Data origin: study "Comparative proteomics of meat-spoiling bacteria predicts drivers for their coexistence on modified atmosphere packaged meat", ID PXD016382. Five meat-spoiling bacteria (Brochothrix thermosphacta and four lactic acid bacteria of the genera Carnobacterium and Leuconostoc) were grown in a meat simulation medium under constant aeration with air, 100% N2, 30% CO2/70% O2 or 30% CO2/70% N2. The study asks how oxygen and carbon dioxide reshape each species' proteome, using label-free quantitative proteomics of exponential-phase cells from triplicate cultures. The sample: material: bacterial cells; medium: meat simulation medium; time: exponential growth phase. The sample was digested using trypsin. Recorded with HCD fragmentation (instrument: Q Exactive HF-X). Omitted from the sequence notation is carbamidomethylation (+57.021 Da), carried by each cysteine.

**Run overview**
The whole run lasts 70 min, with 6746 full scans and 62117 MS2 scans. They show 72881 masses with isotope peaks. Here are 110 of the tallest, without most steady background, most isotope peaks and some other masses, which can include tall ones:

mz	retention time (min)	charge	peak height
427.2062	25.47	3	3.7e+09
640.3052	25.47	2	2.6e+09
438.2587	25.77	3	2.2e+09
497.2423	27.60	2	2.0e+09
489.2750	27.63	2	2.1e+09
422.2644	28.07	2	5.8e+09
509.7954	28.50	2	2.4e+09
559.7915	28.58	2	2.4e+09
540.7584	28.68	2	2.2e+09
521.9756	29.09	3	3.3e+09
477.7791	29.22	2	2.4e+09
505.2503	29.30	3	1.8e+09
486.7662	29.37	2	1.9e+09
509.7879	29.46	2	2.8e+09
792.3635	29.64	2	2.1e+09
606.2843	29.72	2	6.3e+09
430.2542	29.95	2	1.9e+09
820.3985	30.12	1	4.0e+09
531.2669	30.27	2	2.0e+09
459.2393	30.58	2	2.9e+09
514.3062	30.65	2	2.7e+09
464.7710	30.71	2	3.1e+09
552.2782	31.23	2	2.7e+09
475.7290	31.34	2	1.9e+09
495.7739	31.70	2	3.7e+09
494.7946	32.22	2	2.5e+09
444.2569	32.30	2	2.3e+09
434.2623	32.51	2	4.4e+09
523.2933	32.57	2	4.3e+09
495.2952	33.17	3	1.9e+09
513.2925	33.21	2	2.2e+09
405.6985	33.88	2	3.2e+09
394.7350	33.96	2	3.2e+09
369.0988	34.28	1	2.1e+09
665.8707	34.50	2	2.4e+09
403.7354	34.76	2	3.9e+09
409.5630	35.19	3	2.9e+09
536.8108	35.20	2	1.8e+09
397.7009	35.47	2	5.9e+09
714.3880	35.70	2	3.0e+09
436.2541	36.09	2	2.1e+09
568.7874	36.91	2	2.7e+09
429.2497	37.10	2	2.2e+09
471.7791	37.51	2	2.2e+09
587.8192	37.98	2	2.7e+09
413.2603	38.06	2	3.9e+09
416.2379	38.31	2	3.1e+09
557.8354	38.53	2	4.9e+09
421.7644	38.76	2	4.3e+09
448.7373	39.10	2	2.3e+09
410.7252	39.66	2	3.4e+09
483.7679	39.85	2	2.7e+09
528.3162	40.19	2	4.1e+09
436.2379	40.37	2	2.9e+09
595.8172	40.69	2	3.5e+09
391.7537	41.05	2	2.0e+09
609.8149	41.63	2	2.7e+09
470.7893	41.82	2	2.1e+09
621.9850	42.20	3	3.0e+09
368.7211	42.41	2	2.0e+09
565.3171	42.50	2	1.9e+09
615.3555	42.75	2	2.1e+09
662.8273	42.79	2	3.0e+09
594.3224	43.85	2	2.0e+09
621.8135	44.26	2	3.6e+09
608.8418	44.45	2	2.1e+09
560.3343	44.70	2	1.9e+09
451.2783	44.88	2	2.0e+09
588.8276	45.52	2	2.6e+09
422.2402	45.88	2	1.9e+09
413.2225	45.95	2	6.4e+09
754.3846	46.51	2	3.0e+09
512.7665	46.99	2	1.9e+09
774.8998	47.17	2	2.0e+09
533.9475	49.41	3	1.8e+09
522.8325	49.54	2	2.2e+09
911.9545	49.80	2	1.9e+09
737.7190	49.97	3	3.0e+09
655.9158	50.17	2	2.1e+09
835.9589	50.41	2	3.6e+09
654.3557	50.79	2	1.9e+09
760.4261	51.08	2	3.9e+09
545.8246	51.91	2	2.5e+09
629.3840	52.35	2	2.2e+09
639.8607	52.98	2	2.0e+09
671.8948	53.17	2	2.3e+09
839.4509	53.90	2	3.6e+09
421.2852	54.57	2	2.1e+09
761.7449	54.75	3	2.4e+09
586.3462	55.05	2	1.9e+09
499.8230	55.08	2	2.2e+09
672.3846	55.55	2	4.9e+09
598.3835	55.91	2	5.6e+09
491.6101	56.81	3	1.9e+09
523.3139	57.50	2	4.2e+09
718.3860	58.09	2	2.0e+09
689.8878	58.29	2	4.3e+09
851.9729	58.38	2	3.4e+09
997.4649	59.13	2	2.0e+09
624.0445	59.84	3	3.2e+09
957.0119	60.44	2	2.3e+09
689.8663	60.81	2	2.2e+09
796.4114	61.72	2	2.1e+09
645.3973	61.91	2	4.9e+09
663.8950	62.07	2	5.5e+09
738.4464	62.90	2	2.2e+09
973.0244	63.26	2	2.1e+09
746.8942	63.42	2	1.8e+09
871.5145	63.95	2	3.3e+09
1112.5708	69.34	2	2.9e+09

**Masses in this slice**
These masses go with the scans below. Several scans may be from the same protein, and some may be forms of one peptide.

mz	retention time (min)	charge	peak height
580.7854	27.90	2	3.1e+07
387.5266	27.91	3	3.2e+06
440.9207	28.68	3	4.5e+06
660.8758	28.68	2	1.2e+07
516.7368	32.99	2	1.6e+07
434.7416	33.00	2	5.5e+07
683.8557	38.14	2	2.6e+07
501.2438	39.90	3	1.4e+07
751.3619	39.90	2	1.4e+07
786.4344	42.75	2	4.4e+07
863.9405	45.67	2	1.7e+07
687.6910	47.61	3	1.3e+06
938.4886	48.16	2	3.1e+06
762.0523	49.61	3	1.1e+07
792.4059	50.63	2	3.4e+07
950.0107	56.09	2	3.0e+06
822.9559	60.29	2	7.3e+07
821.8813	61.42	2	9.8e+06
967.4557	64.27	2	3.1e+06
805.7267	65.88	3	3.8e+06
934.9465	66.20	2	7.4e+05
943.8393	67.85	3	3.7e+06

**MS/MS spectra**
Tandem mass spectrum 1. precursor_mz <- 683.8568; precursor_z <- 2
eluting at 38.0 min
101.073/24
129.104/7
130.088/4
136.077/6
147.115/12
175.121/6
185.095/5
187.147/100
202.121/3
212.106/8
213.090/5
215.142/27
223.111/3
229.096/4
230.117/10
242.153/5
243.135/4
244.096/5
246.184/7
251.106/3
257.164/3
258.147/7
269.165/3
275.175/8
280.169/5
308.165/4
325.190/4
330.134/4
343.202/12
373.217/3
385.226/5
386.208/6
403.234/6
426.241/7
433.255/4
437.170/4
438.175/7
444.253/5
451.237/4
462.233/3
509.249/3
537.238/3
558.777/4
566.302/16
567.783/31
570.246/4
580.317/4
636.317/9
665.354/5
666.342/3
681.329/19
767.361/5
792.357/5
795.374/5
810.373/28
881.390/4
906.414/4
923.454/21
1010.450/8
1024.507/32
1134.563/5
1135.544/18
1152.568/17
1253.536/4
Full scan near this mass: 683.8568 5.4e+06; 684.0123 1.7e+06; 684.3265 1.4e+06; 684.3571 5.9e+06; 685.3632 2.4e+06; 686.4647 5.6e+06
First choice: TIQTLEDYQQK (confidence 0.99)
Source protein: Uncharacterized protein (CKN69_01465, A0A2R7ZYL4)
Peak assignments: a2 at 187.147 | y8 at 1024.507 | y9-H2O++ at 567.783 | y6 at 810.373 | b2 at 215.142 | imm. Q at 101.073 | y7 at 923.454 | y5 at 681.329 | y9-NH3 at 1135.544 | y9 at 1152.568 | y4 at 566.302 | b3 at 343.202 | y1 at 147.115 | QT internal at 230.117 | y2 at 275.175 | QT-H2O internal at 212.106 | y1-H2O at 129.104 | y2-NH3 at 258.147 | b4-H2O at 426.241 | imm. Y at 136.077 | y3-NH3 at 386.208 | y3 at 403.234 | y9-H2O at 1134.563 | b4 at 444.253 | y6-H2O at 792.357 | y3-H2O at 385.226 | IQ internal at 242.153 | b3-H2O at 325.190 | y1-NH3 at 130.088 | LE internal at 243.135 | y2-H2O at 257.164 | y7++ at 462.233 | QT-CO internal at 202.121

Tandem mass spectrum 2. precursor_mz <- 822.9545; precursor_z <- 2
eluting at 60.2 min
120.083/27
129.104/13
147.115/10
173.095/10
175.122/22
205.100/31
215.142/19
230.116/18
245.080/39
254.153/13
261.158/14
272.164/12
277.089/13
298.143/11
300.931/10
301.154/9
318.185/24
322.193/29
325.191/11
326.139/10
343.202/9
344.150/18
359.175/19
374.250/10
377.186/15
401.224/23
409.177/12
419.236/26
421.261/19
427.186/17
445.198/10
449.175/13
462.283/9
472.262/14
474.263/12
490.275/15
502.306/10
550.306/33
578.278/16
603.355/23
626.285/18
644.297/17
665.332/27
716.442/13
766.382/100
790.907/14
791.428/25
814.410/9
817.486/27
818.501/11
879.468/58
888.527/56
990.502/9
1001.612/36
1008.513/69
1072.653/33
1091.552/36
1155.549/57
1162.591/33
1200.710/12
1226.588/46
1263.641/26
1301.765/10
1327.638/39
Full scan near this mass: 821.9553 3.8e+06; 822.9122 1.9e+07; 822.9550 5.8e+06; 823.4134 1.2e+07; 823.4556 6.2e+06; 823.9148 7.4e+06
First choice: EDVTQAIATLTQLNK (confidence 0.99)
Source protein: Uncharacterized protein (CKN69_01465, A0A2R7ZYL4)
Peak assignments: y8 at 888.527 | b2 at 245.080 | y9 at 1001.612 | y10 at 1072.653 | y7 at 817.486 | y5 at 603.355 | b3 at 344.150 | b6-H2O at 626.285 | b4-H2O at 427.186 | b6 at 644.297 | y2 at 261.158 | y1-H2O at 129.104 | y6 at 716.442 | y11 at 1200.710 | LTQ-H2O internal at 325.191 | b3-H2O at 326.139 | y12 at 1301.765 | y1 at 147.115 | y4 at 502.306 | b4 at 445.198 | TQA internal at 301.154 | LTQ internal at 343.202
Probably co-isolated: FGITAM(ox)EITDEVFR (2+), giving y1 at 175.122 | b2 at 205.100 | b3 at 318.185 | y2 at 322.193 | b4 at 419.236 | y3 at 421.261 | b5 at 490.275 | y4 at 550.306 | y5 at 665.332 | y6 at 766.382 | y7 at 879.468 | y8 at 1008.513 | y9 at 1155.549 | y10 at 1226.588 | y11 at 1327.638

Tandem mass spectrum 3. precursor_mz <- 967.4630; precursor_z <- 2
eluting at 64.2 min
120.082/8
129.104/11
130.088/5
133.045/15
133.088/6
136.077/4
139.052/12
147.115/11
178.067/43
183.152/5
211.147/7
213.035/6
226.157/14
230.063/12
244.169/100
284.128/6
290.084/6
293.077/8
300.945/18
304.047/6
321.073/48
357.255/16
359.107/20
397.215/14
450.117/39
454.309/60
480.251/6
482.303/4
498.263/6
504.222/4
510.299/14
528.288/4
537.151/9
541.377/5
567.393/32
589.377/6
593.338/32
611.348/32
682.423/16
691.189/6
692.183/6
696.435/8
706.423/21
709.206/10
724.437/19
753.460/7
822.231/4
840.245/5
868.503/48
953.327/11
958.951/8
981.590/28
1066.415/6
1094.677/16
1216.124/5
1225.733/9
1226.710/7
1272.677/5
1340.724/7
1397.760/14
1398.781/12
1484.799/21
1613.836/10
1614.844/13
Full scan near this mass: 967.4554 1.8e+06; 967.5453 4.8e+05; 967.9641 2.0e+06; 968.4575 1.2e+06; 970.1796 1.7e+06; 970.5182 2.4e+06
First choice: CCESGDMLIWDLPLPK (confidence 0.99)
Source protein: Diaminopimelate decarboxylase (lysA, A0A7Z8CXN0)
Peak assignments: y2 at 244.169 | y4 at 454.309 | y7 at 868.503 | b2 at 321.073 | b3 at 450.117 | y5 at 567.393 | y8 at 981.590 | y13 at 1484.799 | y6 at 682.423 | y3 at 357.255 | y9 at 1094.677 | a1 at 133.045 | y2-H2O at 226.157 | y12 at 1397.760 | y14 isotope at 1614.844 | y1 at 147.115 | y1-H2O at 129.104 | b8 at 953.327 | y14 at 1613.836 | b6 at 709.206 | b4 at 537.151 | a2 at 293.077 | prec-NH3++ at 958.951 | LP internal at 211.147 | b9 at 1066.415 | b6-H2O at 691.189 | CE internal at 290.084 | y1-NH3 at 130.088 | b7 at 840.245 | LP-CO internal at 183.152 | b7-H2O at 822.231 | LIWD internal at 528.288

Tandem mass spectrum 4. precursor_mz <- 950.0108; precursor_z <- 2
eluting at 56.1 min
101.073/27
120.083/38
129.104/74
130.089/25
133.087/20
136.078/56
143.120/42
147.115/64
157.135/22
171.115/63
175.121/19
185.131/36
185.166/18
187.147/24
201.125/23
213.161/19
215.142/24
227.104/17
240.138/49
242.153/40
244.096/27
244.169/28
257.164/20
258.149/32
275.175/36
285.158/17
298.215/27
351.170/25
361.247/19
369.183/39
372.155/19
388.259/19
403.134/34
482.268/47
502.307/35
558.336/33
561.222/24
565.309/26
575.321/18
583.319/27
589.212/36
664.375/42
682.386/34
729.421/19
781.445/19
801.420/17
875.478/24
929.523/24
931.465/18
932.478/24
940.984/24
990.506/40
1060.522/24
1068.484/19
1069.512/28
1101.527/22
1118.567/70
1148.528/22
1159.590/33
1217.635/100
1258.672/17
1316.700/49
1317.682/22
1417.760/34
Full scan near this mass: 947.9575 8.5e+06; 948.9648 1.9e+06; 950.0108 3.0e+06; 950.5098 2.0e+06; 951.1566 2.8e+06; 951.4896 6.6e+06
First choice: (pyro)-QKELTVVQDEMLNIQK (confidence 0.99)
Source protein: Uncharacterized protein (CKN69_01465, A0A2R7ZYL4)
Peak assignments: y10 at 1217.635 | y1-H2O at 129.104 | y9 at 1118.567 | y1 at 147.115 | y11 at 1316.700 | b2 at 240.138 | b4 at 482.268 | b6-H2O at 664.375 | IQ internal at 242.153 | y8 at 990.506 | b3 at 369.183 | y2 at 275.175 | y4 at 502.307 | y12 at 1417.760 | b6 at 682.386 | y2-NH3 at 258.149 | QD internal at 244.096 | imm. Q at 101.073 | b5 at 583.319 | b5-H2O at 565.309 | y1-NH3 at 130.089 | b3-H2O at 351.170 | LT-CO internal at 187.147 | y7 at 875.478 | LT internal at 215.142 | TV internal at 201.125 | y2-H2O at 257.164 | y3 at 388.259

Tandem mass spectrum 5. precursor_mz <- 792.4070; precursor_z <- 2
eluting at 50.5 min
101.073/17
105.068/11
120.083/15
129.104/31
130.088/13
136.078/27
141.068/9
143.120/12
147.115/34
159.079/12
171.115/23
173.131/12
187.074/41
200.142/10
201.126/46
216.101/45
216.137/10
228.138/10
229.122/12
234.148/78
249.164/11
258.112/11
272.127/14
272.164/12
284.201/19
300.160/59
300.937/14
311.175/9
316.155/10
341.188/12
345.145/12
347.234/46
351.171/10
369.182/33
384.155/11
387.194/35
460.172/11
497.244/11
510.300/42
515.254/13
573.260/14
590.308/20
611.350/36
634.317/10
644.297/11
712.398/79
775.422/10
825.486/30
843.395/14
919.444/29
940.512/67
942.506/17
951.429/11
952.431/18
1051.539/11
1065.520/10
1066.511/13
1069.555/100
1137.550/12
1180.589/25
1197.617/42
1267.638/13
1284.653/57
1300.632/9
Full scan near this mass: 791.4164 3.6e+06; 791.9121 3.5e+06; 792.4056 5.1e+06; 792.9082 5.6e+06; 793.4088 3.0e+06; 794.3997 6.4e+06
First choice: ADLSQEDITTYLSK (confidence 0.99)
Source protein: Uncharacterized protein (CKN69_01465, A0A2R7ZYL4)
Peak assignments: y9 at 1069.555 | y6 at 712.398 | y2 at 234.148 | y8 at 940.512 | b3 at 300.160 | y11 at 1284.653 | y3 at 347.234 | LS internal at 201.126 | SQ internal at 216.101 | y10 at 1197.617 | y4 at 510.300 | b2 at 187.074 | y5 at 611.350 | b4 at 387.194 | y1 at 147.115 | b4-H2O at 369.182 | y1-H2O at 129.104 | y7 at 825.486 | imm. Y at 136.078 | y10-NH3 at 1180.589 | y10-H2O++ at 590.308 | imm. Q at 101.073 | b5 at 515.254 | y1-NH3 at 130.088 | a3 at 272.164 | DL internal at 229.122 | SQE internal at 345.145 | LS-CO internal at 173.131 | a2 at 159.079 | QE internal at 258.112 | b5-H2O at 497.244 | SQED internal at 460.172 | y9-H2O at 1051.539 | b6 at 644.297 | DLS internal at 316.155 | y11-NH3++ at 634.317 | y2-H2O at 216.137

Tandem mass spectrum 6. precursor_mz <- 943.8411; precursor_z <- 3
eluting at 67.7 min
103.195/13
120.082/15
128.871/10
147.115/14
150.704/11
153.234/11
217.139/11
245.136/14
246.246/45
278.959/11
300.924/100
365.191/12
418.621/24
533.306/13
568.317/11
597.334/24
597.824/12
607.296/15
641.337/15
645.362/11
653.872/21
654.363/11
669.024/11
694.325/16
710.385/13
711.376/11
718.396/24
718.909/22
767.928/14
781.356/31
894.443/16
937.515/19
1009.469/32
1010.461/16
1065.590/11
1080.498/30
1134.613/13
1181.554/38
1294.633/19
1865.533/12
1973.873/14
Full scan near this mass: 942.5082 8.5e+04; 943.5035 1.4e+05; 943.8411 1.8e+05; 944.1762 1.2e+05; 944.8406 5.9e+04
First choice: INLAHGALFQQLEVLTADLSSGNASMK via the M+1 peak (confidence 0.99)
Source protein: Uncharacterized protein (CKN69_01465, A0A2R7ZYL4)
Peak assignments: y12 at 1181.554 | y10 at 1009.469 | y8 at 781.356 | y11 at 1080.498 | b13++ at 718.396 | b11++ at 597.334 | b12++ at 653.872 | y13 at 1294.633 | b9 at 937.515 | y9 at 894.443 | y7 at 694.325 | y6 at 607.296 | imm. F at 120.082 | b14++ at 767.928 | y1 at 147.115 | b10++ at 533.306 | y3 at 365.191 | b10 at 1065.590 | b12-NH3++ at 645.362

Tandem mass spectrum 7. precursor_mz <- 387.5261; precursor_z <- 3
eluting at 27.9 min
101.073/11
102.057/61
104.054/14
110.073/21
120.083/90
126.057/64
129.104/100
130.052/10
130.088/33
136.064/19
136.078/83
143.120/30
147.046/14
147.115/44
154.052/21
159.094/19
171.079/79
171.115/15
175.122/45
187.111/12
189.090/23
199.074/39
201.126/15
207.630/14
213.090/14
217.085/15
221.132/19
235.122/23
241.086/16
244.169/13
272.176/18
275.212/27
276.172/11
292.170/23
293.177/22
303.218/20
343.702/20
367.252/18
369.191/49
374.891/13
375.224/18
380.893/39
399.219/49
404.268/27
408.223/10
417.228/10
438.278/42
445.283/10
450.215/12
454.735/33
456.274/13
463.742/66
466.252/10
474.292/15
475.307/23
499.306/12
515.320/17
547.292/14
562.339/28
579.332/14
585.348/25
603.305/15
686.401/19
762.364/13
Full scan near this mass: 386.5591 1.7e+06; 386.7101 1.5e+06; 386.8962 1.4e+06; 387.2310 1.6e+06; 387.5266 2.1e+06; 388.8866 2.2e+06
First choice: ESEETFYKK (confidence 0.99)
Source protein: Uncharacterized protein (CKN69_01465, A0A2R7ZYL4)
Peak assignments: y1-H2O at 129.104 | imm. F at 120.083 | imm. Y at 136.078 | y7-H2O++ at 463.742 | a1 at 102.057 | y6-H2O++ at 399.219 | y1 at 147.115 | y3 at 438.278 | b2-H2O at 199.074 | y1-NH3 at 130.088 | y2 at 275.212 | y4 at 585.348 | a2 at 189.090 | y4++ at 293.177 | y5++ at 343.702 | y5 at 686.401 | b2 at 217.085 | y6++ at 408.223

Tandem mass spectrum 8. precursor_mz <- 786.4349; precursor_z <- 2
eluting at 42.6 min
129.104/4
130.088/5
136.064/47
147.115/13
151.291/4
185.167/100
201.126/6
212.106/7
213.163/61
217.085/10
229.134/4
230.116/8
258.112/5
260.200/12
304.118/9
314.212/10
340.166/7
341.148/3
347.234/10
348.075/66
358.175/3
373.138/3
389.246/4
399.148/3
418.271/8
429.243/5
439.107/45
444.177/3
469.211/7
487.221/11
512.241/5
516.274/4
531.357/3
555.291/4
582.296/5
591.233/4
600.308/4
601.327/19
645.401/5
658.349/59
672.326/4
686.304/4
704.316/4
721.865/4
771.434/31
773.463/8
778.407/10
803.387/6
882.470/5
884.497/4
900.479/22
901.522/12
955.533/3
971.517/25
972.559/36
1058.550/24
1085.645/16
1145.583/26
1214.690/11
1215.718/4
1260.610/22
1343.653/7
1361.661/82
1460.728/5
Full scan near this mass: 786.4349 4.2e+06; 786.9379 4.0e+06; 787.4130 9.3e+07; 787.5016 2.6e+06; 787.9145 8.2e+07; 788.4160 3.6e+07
First choice: AGTQEIAQQNLASLK (confidence 0.99)
Source protein: Uncharacterized protein (CKN69_01465, A0A2R7ZYL4)
Peak assignments: y9 at 972.559 | y10 at 1085.645 | y1 at 147.115 | y2 at 260.200 | y8 at 901.522 | y11 at 1214.690 | b5 at 487.221 | y3 at 347.234 | b3 at 230.116 | y4 at 418.271 | y7 at 773.463 | b3-H2O at 212.106 | b4-H2O at 340.166 | b5-H2O at 469.211 | y1-NH3 at 130.088 | y6 at 645.401 | b6-H2O at 582.296 | y1-H2O at 129.104 | b6 at 600.308 | y8-NH3 at 884.497 | b4-NH3 at 341.148 | b4 at 358.175 | y5 at 531.357 | y9-NH3 at 955.533
Probably co-isolated: IVTDSSAELGPDEIK (2+), giving b2 at 213.163 | b3 at 314.212 | y3 at 389.246 | b4 at 429.243 | b5 at 516.274 | y5 at 601.327 | y6 at 658.349 | y7 at 771.434 | b8 at 803.387 | y8 at 900.479 | y9 at 971.517 | y10 at 1058.550 | y11 at 1145.583 | y12 at 1260.610 | y13 at 1361.661 | y14 at 1460.728

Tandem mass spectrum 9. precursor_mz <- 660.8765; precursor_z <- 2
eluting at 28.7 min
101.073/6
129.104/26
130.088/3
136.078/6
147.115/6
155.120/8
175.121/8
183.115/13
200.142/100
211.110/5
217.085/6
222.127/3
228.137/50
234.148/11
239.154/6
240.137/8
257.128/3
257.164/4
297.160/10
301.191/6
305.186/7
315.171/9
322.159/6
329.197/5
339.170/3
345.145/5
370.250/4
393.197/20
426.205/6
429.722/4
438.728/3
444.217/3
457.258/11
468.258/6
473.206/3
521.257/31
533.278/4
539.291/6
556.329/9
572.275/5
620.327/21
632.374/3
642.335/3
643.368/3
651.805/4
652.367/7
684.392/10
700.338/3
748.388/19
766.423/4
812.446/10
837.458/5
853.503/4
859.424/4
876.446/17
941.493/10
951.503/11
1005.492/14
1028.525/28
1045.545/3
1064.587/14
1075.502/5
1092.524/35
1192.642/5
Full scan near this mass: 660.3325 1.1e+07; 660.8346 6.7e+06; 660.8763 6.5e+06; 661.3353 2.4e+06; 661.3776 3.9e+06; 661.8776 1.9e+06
First choice: KQINAQVAYASK (confidence 0.99)
Source protein: Diaminopimelate decarboxylase (lysA, A0A7Z8CXN0)
Peak assignments: y1-H2O at 129.104 | y10 at 1064.587 | y2 at 234.148 | y9 at 951.503 | b2-NH3 at 240.137 | prec-NH3++ at 652.367 | y3 at 305.186 | b2-H2O at 239.154 | y1 at 147.115 | y5 at 539.291 | imm. Q at 101.073 | imm. Y at 136.078 | y11 at 1192.642 | y8 at 837.458 | b8 at 853.503 | b2 at 257.164 | b3 at 370.250 | y7 at 766.423 | y1-NH3 at 130.088
Probably co-isolated: NLSEQQVQAM(ox)R (2+), giving y1 at 175.121 | b2 at 228.137 | b3 at 315.171 | y2 at 322.159 | y3 at 393.197 | b4 at 444.217 | y4 at 521.257 | b5 at 572.275 | y5 at 620.327 | b6 at 700.338 | y6 at 748.388 | y7 at 876.446 | y8 at 1005.492 | y9 at 1092.524

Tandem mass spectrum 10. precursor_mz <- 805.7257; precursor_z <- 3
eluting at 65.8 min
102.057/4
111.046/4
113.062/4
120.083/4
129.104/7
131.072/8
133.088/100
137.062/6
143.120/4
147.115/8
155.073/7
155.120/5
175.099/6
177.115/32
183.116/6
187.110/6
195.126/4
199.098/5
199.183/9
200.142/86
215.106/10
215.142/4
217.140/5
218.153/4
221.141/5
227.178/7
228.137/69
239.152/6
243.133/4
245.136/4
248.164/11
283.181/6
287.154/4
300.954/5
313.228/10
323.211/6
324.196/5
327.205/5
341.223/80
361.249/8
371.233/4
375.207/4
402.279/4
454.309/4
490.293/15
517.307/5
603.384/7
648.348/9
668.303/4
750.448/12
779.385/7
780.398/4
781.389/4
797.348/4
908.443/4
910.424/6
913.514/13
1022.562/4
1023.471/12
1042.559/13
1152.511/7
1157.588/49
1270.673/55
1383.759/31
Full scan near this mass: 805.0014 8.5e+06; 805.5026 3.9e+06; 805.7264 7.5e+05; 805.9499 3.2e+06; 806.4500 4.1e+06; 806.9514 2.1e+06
First choice: VDTSLEKFETLEDEMMDALAK (confidence 0.90)
Source protein: Uncharacterized protein (CKN69_01465, A0A2R7ZYL4)
Peak assignments: y2-H2O at 200.142 | y9 at 1023.471 | b2 at 215.106 | y3-H2O at 313.228 | y6 at 648.348 | y1 at 147.115 | y7 at 779.385 | y1-H2O at 129.104 | y10 at 1152.511 | a2 at 187.110 | y5 at 517.307 | y8 at 908.443 | y2 at 218.153 | imm. F at 120.083 | imm. E at 102.057 | y4 at 402.279
Probably co-isolated: NLLLDEYFIEITK (2+), giving b2 at 228.137 | y2 at 248.164 | b3 at 341.223 | y3 at 361.249 | b4 at 454.309 | y4 at 490.293 | y6 at 750.448 | y7 at 913.514 | y8 at 1042.559 | y9 at 1157.588 | y10 at 1270.673 | y11 at 1383.759

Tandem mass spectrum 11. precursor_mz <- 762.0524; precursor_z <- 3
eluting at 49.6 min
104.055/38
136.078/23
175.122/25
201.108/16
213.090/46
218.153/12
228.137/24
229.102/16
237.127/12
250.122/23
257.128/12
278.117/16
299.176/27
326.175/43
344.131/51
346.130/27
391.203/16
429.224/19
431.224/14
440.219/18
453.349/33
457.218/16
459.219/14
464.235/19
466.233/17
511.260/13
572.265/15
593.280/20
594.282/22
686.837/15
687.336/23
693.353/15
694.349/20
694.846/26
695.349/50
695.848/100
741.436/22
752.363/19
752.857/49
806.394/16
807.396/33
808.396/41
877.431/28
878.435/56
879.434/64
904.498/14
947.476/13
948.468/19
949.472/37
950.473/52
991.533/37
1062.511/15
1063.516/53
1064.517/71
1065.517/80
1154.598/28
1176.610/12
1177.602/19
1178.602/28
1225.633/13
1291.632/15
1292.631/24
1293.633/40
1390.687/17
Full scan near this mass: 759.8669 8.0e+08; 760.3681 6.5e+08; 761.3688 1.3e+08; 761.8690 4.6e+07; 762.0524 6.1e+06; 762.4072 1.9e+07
First choice: not identified

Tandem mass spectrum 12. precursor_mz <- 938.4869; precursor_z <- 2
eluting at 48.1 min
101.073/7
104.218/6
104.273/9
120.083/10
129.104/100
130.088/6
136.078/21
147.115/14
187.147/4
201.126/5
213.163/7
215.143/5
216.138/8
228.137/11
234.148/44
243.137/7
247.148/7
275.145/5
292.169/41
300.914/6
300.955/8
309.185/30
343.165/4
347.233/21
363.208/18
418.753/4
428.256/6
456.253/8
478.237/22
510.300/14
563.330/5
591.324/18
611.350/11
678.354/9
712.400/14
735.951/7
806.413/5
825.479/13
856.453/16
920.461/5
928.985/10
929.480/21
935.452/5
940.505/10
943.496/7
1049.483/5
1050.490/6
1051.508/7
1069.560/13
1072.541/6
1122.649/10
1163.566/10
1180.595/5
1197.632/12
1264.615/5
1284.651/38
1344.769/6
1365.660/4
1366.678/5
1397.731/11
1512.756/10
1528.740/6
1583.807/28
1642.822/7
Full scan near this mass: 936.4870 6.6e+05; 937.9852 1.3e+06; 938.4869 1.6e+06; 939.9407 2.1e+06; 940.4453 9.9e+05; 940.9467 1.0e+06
First choice: YKADLSQEDITTYLSK via the M+1 peak (confidence 0.99)
Source protein: Uncharacterized protein (CKN69_01465, A0A2R7ZYL4)
Peak assignments: y1-H2O at 129.104 | y2 at 234.148 | b2 at 292.169 | y11 at 1284.651 | y14 at 1583.807 | b4 at 478.237 | prec-NH3++ at 929.480 | imm. Y at 136.078 | y3 at 347.233 | b5 at 591.324 | b3 at 363.208 | y15++ at 856.453 | y1 at 147.115 | y6 at 712.400 | y4 at 510.300 | y9 at 1069.560 | y7 at 825.479 | y10 at 1197.632 | y5 at 611.350 | y12 at 1397.731 | y13 at 1512.756 | b10 at 1163.566 | prec-H2O++ at 928.985 | y8 at 940.505 | b6 at 678.354 | y2-H2O at 216.138 | imm. Q at 101.073 | b9 at 1050.490 | b13 at 1528.740 | KADL internal at 428.256 | y1-NH3 at 130.088 | LS internal at 201.126 | b7 at 806.413 | a5 at 563.330 | y10-NH3 at 1180.595 | b11 at 1264.615 | IT internal at 215.143 | b2-NH3 at 275.145 | b8 at 935.452 | b12 at 1365.660 | IT-CO internal at 187.147

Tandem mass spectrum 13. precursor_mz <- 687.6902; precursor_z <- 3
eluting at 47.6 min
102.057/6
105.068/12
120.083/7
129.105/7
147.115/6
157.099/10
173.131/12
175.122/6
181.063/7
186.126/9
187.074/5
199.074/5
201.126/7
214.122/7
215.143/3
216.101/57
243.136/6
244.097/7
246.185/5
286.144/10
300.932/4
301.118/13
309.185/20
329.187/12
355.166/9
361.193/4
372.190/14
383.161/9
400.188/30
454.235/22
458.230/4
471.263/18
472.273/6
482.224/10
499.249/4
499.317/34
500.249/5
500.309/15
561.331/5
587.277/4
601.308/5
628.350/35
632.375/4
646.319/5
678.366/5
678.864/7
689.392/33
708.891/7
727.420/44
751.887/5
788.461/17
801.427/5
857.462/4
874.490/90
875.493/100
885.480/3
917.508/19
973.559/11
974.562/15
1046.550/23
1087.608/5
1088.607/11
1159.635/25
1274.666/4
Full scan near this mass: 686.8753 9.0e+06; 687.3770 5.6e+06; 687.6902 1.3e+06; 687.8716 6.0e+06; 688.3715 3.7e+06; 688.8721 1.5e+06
First choice: no peptide assigned

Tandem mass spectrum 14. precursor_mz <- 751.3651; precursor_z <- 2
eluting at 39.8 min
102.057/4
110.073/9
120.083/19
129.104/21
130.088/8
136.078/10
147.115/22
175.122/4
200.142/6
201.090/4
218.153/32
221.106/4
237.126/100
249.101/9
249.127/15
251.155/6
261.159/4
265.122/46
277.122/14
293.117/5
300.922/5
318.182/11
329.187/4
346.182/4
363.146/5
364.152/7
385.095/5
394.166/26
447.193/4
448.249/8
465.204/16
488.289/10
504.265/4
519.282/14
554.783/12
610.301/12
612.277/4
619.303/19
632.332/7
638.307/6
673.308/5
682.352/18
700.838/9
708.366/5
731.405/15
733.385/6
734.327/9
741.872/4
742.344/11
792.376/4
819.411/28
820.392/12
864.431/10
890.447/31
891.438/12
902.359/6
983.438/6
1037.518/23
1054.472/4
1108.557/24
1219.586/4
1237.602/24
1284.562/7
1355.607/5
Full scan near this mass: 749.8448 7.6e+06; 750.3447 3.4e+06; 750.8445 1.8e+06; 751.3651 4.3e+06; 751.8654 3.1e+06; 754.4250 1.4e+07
First choice: TYEAFAHYATEAK (confidence 0.99)
Source protein: Uncharacterized protein (CKN69_01465, A0A2R7ZYL4)
Peak assignments: a2 at 237.126 | b2 at 265.122 | y2 at 218.153 | y8 at 890.447 | y7 at 819.411 | b3 at 394.166 | y10 at 1108.557 | y11 at 1237.602 | y9 at 1037.518 | y1 at 147.115 | y1-H2O at 129.104 | y11++ at 619.303 | imm. F at 120.083 | y6 at 682.352 | b4 at 465.204 | y5 at 519.282 | y10++ at 554.783 | y11-H2O++ at 610.301 | imm. Y at 136.078 | y12++ at 700.838 | imm. H at 110.073 | y1-NH3 at 130.088 | y4 at 448.249 | YEA internal at 364.152 | b11 at 1284.562 | b8 at 983.438 | y2-H2O at 200.142 | b12 at 1355.607 | YE internal at 293.117 | imm. E at 102.057 | b9 at 1054.472 | y11-H2O at 1219.586 | EA internal at 201.090 | b5 at 612.277 | b4-H2O at 447.193 | y3-H2O at 329.187

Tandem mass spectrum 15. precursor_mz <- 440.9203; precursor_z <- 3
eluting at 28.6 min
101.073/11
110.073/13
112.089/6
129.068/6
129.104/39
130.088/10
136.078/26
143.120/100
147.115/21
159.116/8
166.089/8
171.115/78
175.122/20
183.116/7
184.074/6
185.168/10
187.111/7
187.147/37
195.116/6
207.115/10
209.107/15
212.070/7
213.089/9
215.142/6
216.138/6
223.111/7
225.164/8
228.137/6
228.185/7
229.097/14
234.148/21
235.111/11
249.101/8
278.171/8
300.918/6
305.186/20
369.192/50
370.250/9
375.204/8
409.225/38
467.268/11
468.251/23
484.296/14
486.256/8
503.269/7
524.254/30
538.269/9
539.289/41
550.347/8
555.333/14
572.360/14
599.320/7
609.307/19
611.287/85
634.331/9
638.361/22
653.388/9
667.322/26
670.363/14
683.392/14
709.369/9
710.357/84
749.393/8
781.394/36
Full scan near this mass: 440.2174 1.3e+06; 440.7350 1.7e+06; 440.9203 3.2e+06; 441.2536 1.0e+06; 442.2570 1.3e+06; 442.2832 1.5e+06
The same neutral mass as scan 9, at another charge and at about the same time. The peaks in common include scan 9's b3, y1, y2, y3 and y5.
First choice: KQINAQVAYASK (confidence 0.99)
Source protein: Diaminopimelate decarboxylase (lysA, A0A7Z8CXN0)
Peak assignments: y5 at 539.289 | y1-H2O at 129.104 | imm. Y at 136.078 | y4 at 468.251 | y6 at 638.361 | y2 at 234.148 | y1 at 147.115 | y3 at 305.186 | b5 at 555.333 | b4 at 484.296 | b6 at 683.392 | b4-NH3 at 467.268 | imm. Q at 101.073 | y1-NH3 at 130.088 | b3 at 370.250 | b5++ at 278.171 | y7-NH3 at 749.393 | y7-NH3++ at 375.204 | y2-H2O at 216.138

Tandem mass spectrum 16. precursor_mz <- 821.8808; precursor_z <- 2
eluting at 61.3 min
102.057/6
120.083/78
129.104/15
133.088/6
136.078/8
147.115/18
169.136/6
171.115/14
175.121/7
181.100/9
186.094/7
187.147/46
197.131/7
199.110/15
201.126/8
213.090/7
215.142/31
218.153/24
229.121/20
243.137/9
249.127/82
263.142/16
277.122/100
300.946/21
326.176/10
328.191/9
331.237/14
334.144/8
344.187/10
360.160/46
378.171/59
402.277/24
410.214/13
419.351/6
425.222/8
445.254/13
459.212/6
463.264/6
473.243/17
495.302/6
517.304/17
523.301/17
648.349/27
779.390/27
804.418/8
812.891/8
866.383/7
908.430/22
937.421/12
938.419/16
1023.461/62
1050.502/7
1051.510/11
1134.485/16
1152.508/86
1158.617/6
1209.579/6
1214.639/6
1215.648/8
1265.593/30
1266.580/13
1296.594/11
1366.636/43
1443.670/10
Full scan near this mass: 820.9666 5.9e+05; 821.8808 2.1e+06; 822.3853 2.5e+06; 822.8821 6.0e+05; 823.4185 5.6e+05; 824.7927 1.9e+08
Relative to scan 10, this peptide measures about 772.41 Da lighter. Shared peaks include that scan's y2, y4, y5, y6, y7, y8, y9 and y10.
First choice: FETLEDEMMDALAK (confidence 0.99)
Source protein: Uncharacterized protein (CKN69_01465, A0A2R7ZYL4)
Peak assignments: b2 at 277.122 | y10 at 1152.508 | a2 at 249.127 | imm. F at 120.083 | y9 at 1023.461 | b3 at 378.171 | b3-H2O at 360.160 | TL-CO internal at 187.147 | y12 at 1366.636 | TL internal at 215.142 | y11 at 1265.593 | y7 at 779.390 | y6 at 648.349 | y2 at 218.153 | y4 at 402.277 | y8 at 908.430 | y1 at 147.115 | b4-H2O at 473.243 | y5 at 517.304 | y1-H2O at 129.104 | y3 at 331.237 | ETL-H2O internal at 326.176 | ETL internal at 344.187 | LE internal at 243.137 | y2-NH3 at 201.126 | TL-H2O internal at 197.131 | imm. E at 102.057 | TLED internal at 459.212

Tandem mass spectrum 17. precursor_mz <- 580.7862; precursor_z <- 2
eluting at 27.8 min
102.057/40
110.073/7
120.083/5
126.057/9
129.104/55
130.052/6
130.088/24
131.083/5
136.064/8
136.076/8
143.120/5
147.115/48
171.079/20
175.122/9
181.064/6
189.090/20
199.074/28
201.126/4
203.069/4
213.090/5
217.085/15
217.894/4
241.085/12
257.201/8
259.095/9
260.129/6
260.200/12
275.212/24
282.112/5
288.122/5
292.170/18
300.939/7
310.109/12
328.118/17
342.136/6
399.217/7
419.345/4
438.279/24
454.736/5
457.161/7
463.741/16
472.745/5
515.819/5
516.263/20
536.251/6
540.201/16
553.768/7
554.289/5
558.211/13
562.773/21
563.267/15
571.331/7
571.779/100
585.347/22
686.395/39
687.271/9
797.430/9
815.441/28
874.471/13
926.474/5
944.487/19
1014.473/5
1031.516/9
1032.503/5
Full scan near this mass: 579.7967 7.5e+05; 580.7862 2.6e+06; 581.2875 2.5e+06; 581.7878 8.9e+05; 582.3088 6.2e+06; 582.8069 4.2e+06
The same neutral mass as scan 7, at another charge and at about the same time. Shared peaks include scan 7's b2, y1, y2, y3, y4 and y5.
First choice: ESEETFYKK (confidence 0.99)
Source protein: Uncharacterized protein (CKN69_01465, A0A2R7ZYL4)
Peak assignments: prec-H2O++ at 571.779 | y1-H2O at 129.104 | y1 at 147.115 | a1 at 102.057 | y5 at 686.395 | y6 at 815.441 | b2-H2O at 199.074 | y1-NH3 at 130.088 | y2 at 275.212 | y3 at 438.279 | y4 at 585.347 | a2 at 189.090 | y8++ at 516.263 | y7 at 944.487 | YK internal at 292.170 | b3-H2O at 328.118 | y7-H2O++ at 463.741 | b2 at 217.085 | b5-H2O at 558.211 | EE-H2O internal at 241.085 | y8 at 1031.516 | y6-H2O at 797.430 | EE internal at 259.095 | imm. Y at 136.076 | y2-H2O at 257.201 | b4-H2O at 457.161 | y6-H2O++ at 399.217 | y7-H2O at 926.474 | y7++ at 472.745 | imm. F at 120.083

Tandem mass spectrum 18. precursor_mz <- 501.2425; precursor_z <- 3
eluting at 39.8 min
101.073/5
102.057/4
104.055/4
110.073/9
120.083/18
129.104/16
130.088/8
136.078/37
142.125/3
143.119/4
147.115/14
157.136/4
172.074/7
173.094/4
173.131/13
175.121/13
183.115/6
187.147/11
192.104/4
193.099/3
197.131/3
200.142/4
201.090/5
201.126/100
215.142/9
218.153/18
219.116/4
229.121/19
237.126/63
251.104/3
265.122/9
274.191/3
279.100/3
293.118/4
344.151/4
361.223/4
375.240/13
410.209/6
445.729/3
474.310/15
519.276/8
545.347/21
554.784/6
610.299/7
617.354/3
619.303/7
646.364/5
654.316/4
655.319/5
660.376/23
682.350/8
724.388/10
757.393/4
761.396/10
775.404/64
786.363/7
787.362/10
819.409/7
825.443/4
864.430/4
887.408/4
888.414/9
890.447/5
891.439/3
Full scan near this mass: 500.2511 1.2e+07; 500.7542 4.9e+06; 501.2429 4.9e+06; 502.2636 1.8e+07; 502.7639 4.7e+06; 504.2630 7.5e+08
The same neutral mass as scan 14, at another charge and at about the same time. Recurring here: that scan's b2, y1, y2, y6, y7, y8, y10++ and y11++.
First choice: TYEAFAHYATEAK (confidence 0.99)
Source protein: Uncharacterized protein (CKN69_01465, A0A2R7ZYL4)
Peak assignments: y2-NH3 at 201.126 | a2 at 237.126 | imm. Y at 136.078 | y2 at 218.153 | imm. F at 120.083 | y1-H2O at 129.104 | y1 at 147.115 | imm. H at 110.073 | b2 at 265.122 | y1-NH3 at 130.088 | y6 at 682.350 | y11++ at 619.303 | y11-H2O++ at 610.299 | y7 at 819.409 | y10++ at 554.784 | y7++ at 410.209 | y8 at 890.447 | EA internal at 201.090 | imm. E at 102.057 | AF internal at 219.116 | y2-H2O at 200.142 | AT internal at 173.094 | YE internal at 293.118 | y8++ at 445.729

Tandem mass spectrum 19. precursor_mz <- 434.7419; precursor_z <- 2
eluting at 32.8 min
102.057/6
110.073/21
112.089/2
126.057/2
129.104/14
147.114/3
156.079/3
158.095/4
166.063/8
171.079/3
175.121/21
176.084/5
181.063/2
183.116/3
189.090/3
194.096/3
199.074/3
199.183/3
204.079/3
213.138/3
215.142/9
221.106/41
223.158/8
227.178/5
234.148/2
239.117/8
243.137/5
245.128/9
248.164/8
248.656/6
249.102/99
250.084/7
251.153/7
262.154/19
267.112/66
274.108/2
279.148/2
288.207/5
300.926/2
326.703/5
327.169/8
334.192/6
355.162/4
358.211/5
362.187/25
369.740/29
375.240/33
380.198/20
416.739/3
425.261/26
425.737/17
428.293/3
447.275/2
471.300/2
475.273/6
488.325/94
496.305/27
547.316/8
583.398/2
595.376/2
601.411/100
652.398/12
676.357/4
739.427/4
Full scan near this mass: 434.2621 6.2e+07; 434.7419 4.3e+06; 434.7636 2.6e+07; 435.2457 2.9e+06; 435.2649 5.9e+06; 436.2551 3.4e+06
First choice: EHNISIR (confidence 0.99)
Source protein: Mu transposase C-terminal domain-containing protein (RAK27_18500, A0AAW9K4D1)
Peak assignments: b2-H2O at 249.102 | y4 at 488.325 | b2 at 267.112 | y3 at 375.240 | y1 at 175.121 | imm. H at 110.073 | prec-H2O++ at 425.737 | a2 at 239.117 | a1 at 102.057 | y3-NH3 at 358.211 | y2 at 288.207 | y1-NH3 at 158.095 | y6 at 739.427 | y4-NH3 at 471.300 | imm. R-NH3 at 112.089

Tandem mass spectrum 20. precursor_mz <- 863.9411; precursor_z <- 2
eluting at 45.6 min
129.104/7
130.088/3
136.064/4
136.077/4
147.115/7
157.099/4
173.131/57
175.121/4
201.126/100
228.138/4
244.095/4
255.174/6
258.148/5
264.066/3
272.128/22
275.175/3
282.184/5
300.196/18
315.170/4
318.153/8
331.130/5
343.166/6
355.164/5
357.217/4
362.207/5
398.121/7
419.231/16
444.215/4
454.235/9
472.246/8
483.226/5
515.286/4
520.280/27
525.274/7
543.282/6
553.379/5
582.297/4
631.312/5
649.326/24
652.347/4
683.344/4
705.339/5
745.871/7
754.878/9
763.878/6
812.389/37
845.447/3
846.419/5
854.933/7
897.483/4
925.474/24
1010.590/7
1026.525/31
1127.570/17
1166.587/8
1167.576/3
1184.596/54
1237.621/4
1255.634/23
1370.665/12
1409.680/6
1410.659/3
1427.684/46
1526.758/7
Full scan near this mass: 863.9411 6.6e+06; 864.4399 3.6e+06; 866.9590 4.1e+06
First choice: SLVGDAGTTLYETGSQK (confidence 0.99)
Source protein: Diaminopimelate decarboxylase (lysA, A0A7Z8CXN0)
Peak assignments: b2 at 201.126 | a2 at 173.131 | y11 at 1184.596 | y14 at 1427.684 | y7 at 812.389 | y9 at 1026.525 | y5 at 520.280 | y6 at 649.326 | y8 at 925.474 | y12 at 1255.634 | VGD internal at 272.128 | b3 at 300.196 | y10 at 1127.570 | y4 at 419.231 | y13 at 1370.665 | b5-H2O at 454.235 | y15-H2O++ at 754.878 | b5 at 472.246 | y11-H2O at 1166.587 | y1 at 147.115 | prec-H2O++ at 854.933 | y1-H2O at 129.104 | b6-H2O at 525.274 | y15 at 1526.758 | y14-H2O at 1409.680 | b6 at 543.282 | y15++ at 763.878 | VGDA internal at 343.166 | b3-H2O at 282.184 | y14-H2O++ at 705.339 | y3 at 362.207 | y2-NH3 at 258.148 | y6-H2O at 631.312 | b4 at 357.217 | y12-H2O at 1237.621 | imm. Y at 136.077 | b10-H2O at 897.483 | b7-H2O at 582.297 | VG internal at 157.099 | b8-H2O at 683.344 | a6 at 515.286 | GDA internal at 244.095 | y11-NH3 at 1167.576 | y14-NH3 at 1410.659 | y2 at 275.175 | y1-NH3 at 130.088

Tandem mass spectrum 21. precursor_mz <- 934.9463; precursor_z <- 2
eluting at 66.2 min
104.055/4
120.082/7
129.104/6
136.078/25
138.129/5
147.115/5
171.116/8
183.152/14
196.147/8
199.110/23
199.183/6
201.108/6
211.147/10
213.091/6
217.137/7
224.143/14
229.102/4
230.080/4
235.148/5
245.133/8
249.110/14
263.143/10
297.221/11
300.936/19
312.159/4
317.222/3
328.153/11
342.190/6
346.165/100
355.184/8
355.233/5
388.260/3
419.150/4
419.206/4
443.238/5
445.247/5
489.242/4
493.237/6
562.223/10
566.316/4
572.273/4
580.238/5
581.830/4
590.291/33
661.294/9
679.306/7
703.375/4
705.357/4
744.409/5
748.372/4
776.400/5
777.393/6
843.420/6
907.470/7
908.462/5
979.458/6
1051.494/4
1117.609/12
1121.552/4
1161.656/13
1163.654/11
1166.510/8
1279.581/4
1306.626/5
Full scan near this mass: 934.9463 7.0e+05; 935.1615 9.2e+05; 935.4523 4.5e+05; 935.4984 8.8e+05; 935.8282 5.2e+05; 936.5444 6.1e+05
First choice: ETYADVMQLDIPFPTE (confidence 0.90)
Source protein: Diaminopimelate decarboxylase (lysA, A0A7Z8CXN0)
Peak assignments: y3 at 346.165 | y5 at 590.291 | imm. Y at 136.078 | PT internal at 199.110 | IP-CO internal at 183.152 | y2 at 249.110 | y3-H2O at 328.153 | IP internal at 211.147 | b5-H2O at 562.223 | b6-H2O at 661.294 | PF internal at 245.133 | b10 at 1166.510 | PT-CO internal at 171.116 | PF-CO internal at 217.137 | b6 at 679.306 | imm. F at 120.082 | y4 at 493.237 | b2-H2O at 213.091 | b5 at 580.238 | PFPT internal at 443.238 | y5-H2O at 572.273 | y6 at 703.375 | b11 at 1279.581 | b9 at 1051.494 | imm. M at 104.055

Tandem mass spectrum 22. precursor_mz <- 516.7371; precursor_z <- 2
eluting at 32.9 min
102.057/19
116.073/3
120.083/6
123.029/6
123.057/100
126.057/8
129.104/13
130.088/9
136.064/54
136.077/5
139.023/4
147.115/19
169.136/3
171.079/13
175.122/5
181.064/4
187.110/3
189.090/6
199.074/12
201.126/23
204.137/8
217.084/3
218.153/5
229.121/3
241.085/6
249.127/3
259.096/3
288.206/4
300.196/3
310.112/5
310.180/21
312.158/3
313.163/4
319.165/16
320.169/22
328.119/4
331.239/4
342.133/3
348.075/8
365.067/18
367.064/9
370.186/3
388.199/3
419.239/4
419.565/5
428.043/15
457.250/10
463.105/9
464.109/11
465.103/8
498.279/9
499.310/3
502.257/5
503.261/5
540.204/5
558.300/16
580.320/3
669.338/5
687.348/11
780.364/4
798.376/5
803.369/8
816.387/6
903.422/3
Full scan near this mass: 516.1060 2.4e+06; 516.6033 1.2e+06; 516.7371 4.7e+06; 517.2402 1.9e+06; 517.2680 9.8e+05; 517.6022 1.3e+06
Relative to scan 7, this peptide measures about 128.10 Da lighter. Recurring here: that scan's b2 and y1. Moved by the same mass: that scan's y3 to 310.180 (y2 here), y4 to 457.250 (y3 here), y5 to 558.300 (y4 here).
First choice: ESEETFYK (confidence 0.99)
Source protein: Uncharacterized protein (CKN69_01465, A0A2R7ZYL4)
Peak assignments: y2 at 310.180 | y1 at 147.115 | a1 at 102.057 | y4 at 558.300 | y1-H2O at 129.104 | b2-H2O at 199.074 | y5 at 687.348 | y3 at 457.250 | y1-NH3 at 130.088 | y6 at 816.387 | a2 at 189.090 | imm. F at 120.083 | y5-H2O at 669.338 | imm. Y at 136.077 | y6-H2O at 798.376 | b3-H2O at 328.119 | b2 at 217.084 | y7 at 903.422

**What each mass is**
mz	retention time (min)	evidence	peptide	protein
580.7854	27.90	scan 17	ESEETFYKK	Uncharacterized protein (A0A2R7ZYL4)
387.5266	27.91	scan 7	ESEETFYKK	Uncharacterized protein (A0A2R7ZYL4)
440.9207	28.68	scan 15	KQINAQVAYASK	lysA
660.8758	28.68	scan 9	KQINAQVAYASK	lysA
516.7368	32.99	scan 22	ESEETFYK	Uncharacterized protein (A0A2R7ZYL4)
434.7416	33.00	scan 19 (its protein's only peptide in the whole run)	EHNISIR	Mu transposase C-terminal domain-containing protein (A0AAW9K4D1) (rests on one peptide)
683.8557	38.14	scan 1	TIQTLEDYQQK	Uncharacterized protein (A0A2R7ZYL4)
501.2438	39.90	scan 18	TYEAFAHYATEAK	Uncharacterized protein (A0A2R7ZYL4)
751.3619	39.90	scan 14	TYEAFAHYATEAK	Uncharacterized protein (A0A2R7ZYL4)
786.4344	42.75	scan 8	AGTQEIAQQNLASLK	Uncharacterized protein (A0A2R7ZYL4)
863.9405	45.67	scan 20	SLVGDAGTTLYETGSQK	lysA
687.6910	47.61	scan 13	unknown	-
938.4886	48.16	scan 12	YKADLSQEDITTYLSK via the M+1 peak	Uncharacterized protein (A0A2R7ZYL4)
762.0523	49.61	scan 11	unknown	-
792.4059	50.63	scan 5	ADLSQEDITTYLSK	Uncharacterized protein (A0A2R7ZYL4)
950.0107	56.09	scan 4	(pyro)-QKELTVVQDEMLNIQK	Uncharacterized protein (A0A2R7ZYL4)
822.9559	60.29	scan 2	EDVTQAIATLTQLNK	Uncharacterized protein (A0A2R7ZYL4)
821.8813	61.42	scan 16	FETLEDEMMDALAK	Uncharacterized protein (A0A2R7ZYL4)
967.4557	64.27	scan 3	CCESGDMLIWDLPLPK	lysA
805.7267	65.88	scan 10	VDTSLEKFETLEDEMMDALAK	Uncharacterized protein (A0A2R7ZYL4)
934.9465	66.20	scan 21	ETYADVMQLDIPFPTE	lysA
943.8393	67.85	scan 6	INLAHGALFQQLEVLTADLSSGNASMK via the M+1 peak	Uncharacterized protein (A0A2R7ZYL4)

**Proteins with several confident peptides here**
- Scans 1, 2, 4, 5, 6, 7, 8, 10, 12, 14, 16, 17, 18 and 22: 12 peptides of Uncharacterized protein (CKN69_01465, A0A2R7ZYL4). These scans cover residues 28-42, 44-64, 90-116 and 124-203 of its 210 residues.
- Scans 3, 9, 15, 20 and 21: 4 peptides of Diaminopimelate decarboxylase (lysA, A0A7Z8CXN0). These scans cover residues 58-69, 297-313, 363-378 and 424-439 of its 439 residues.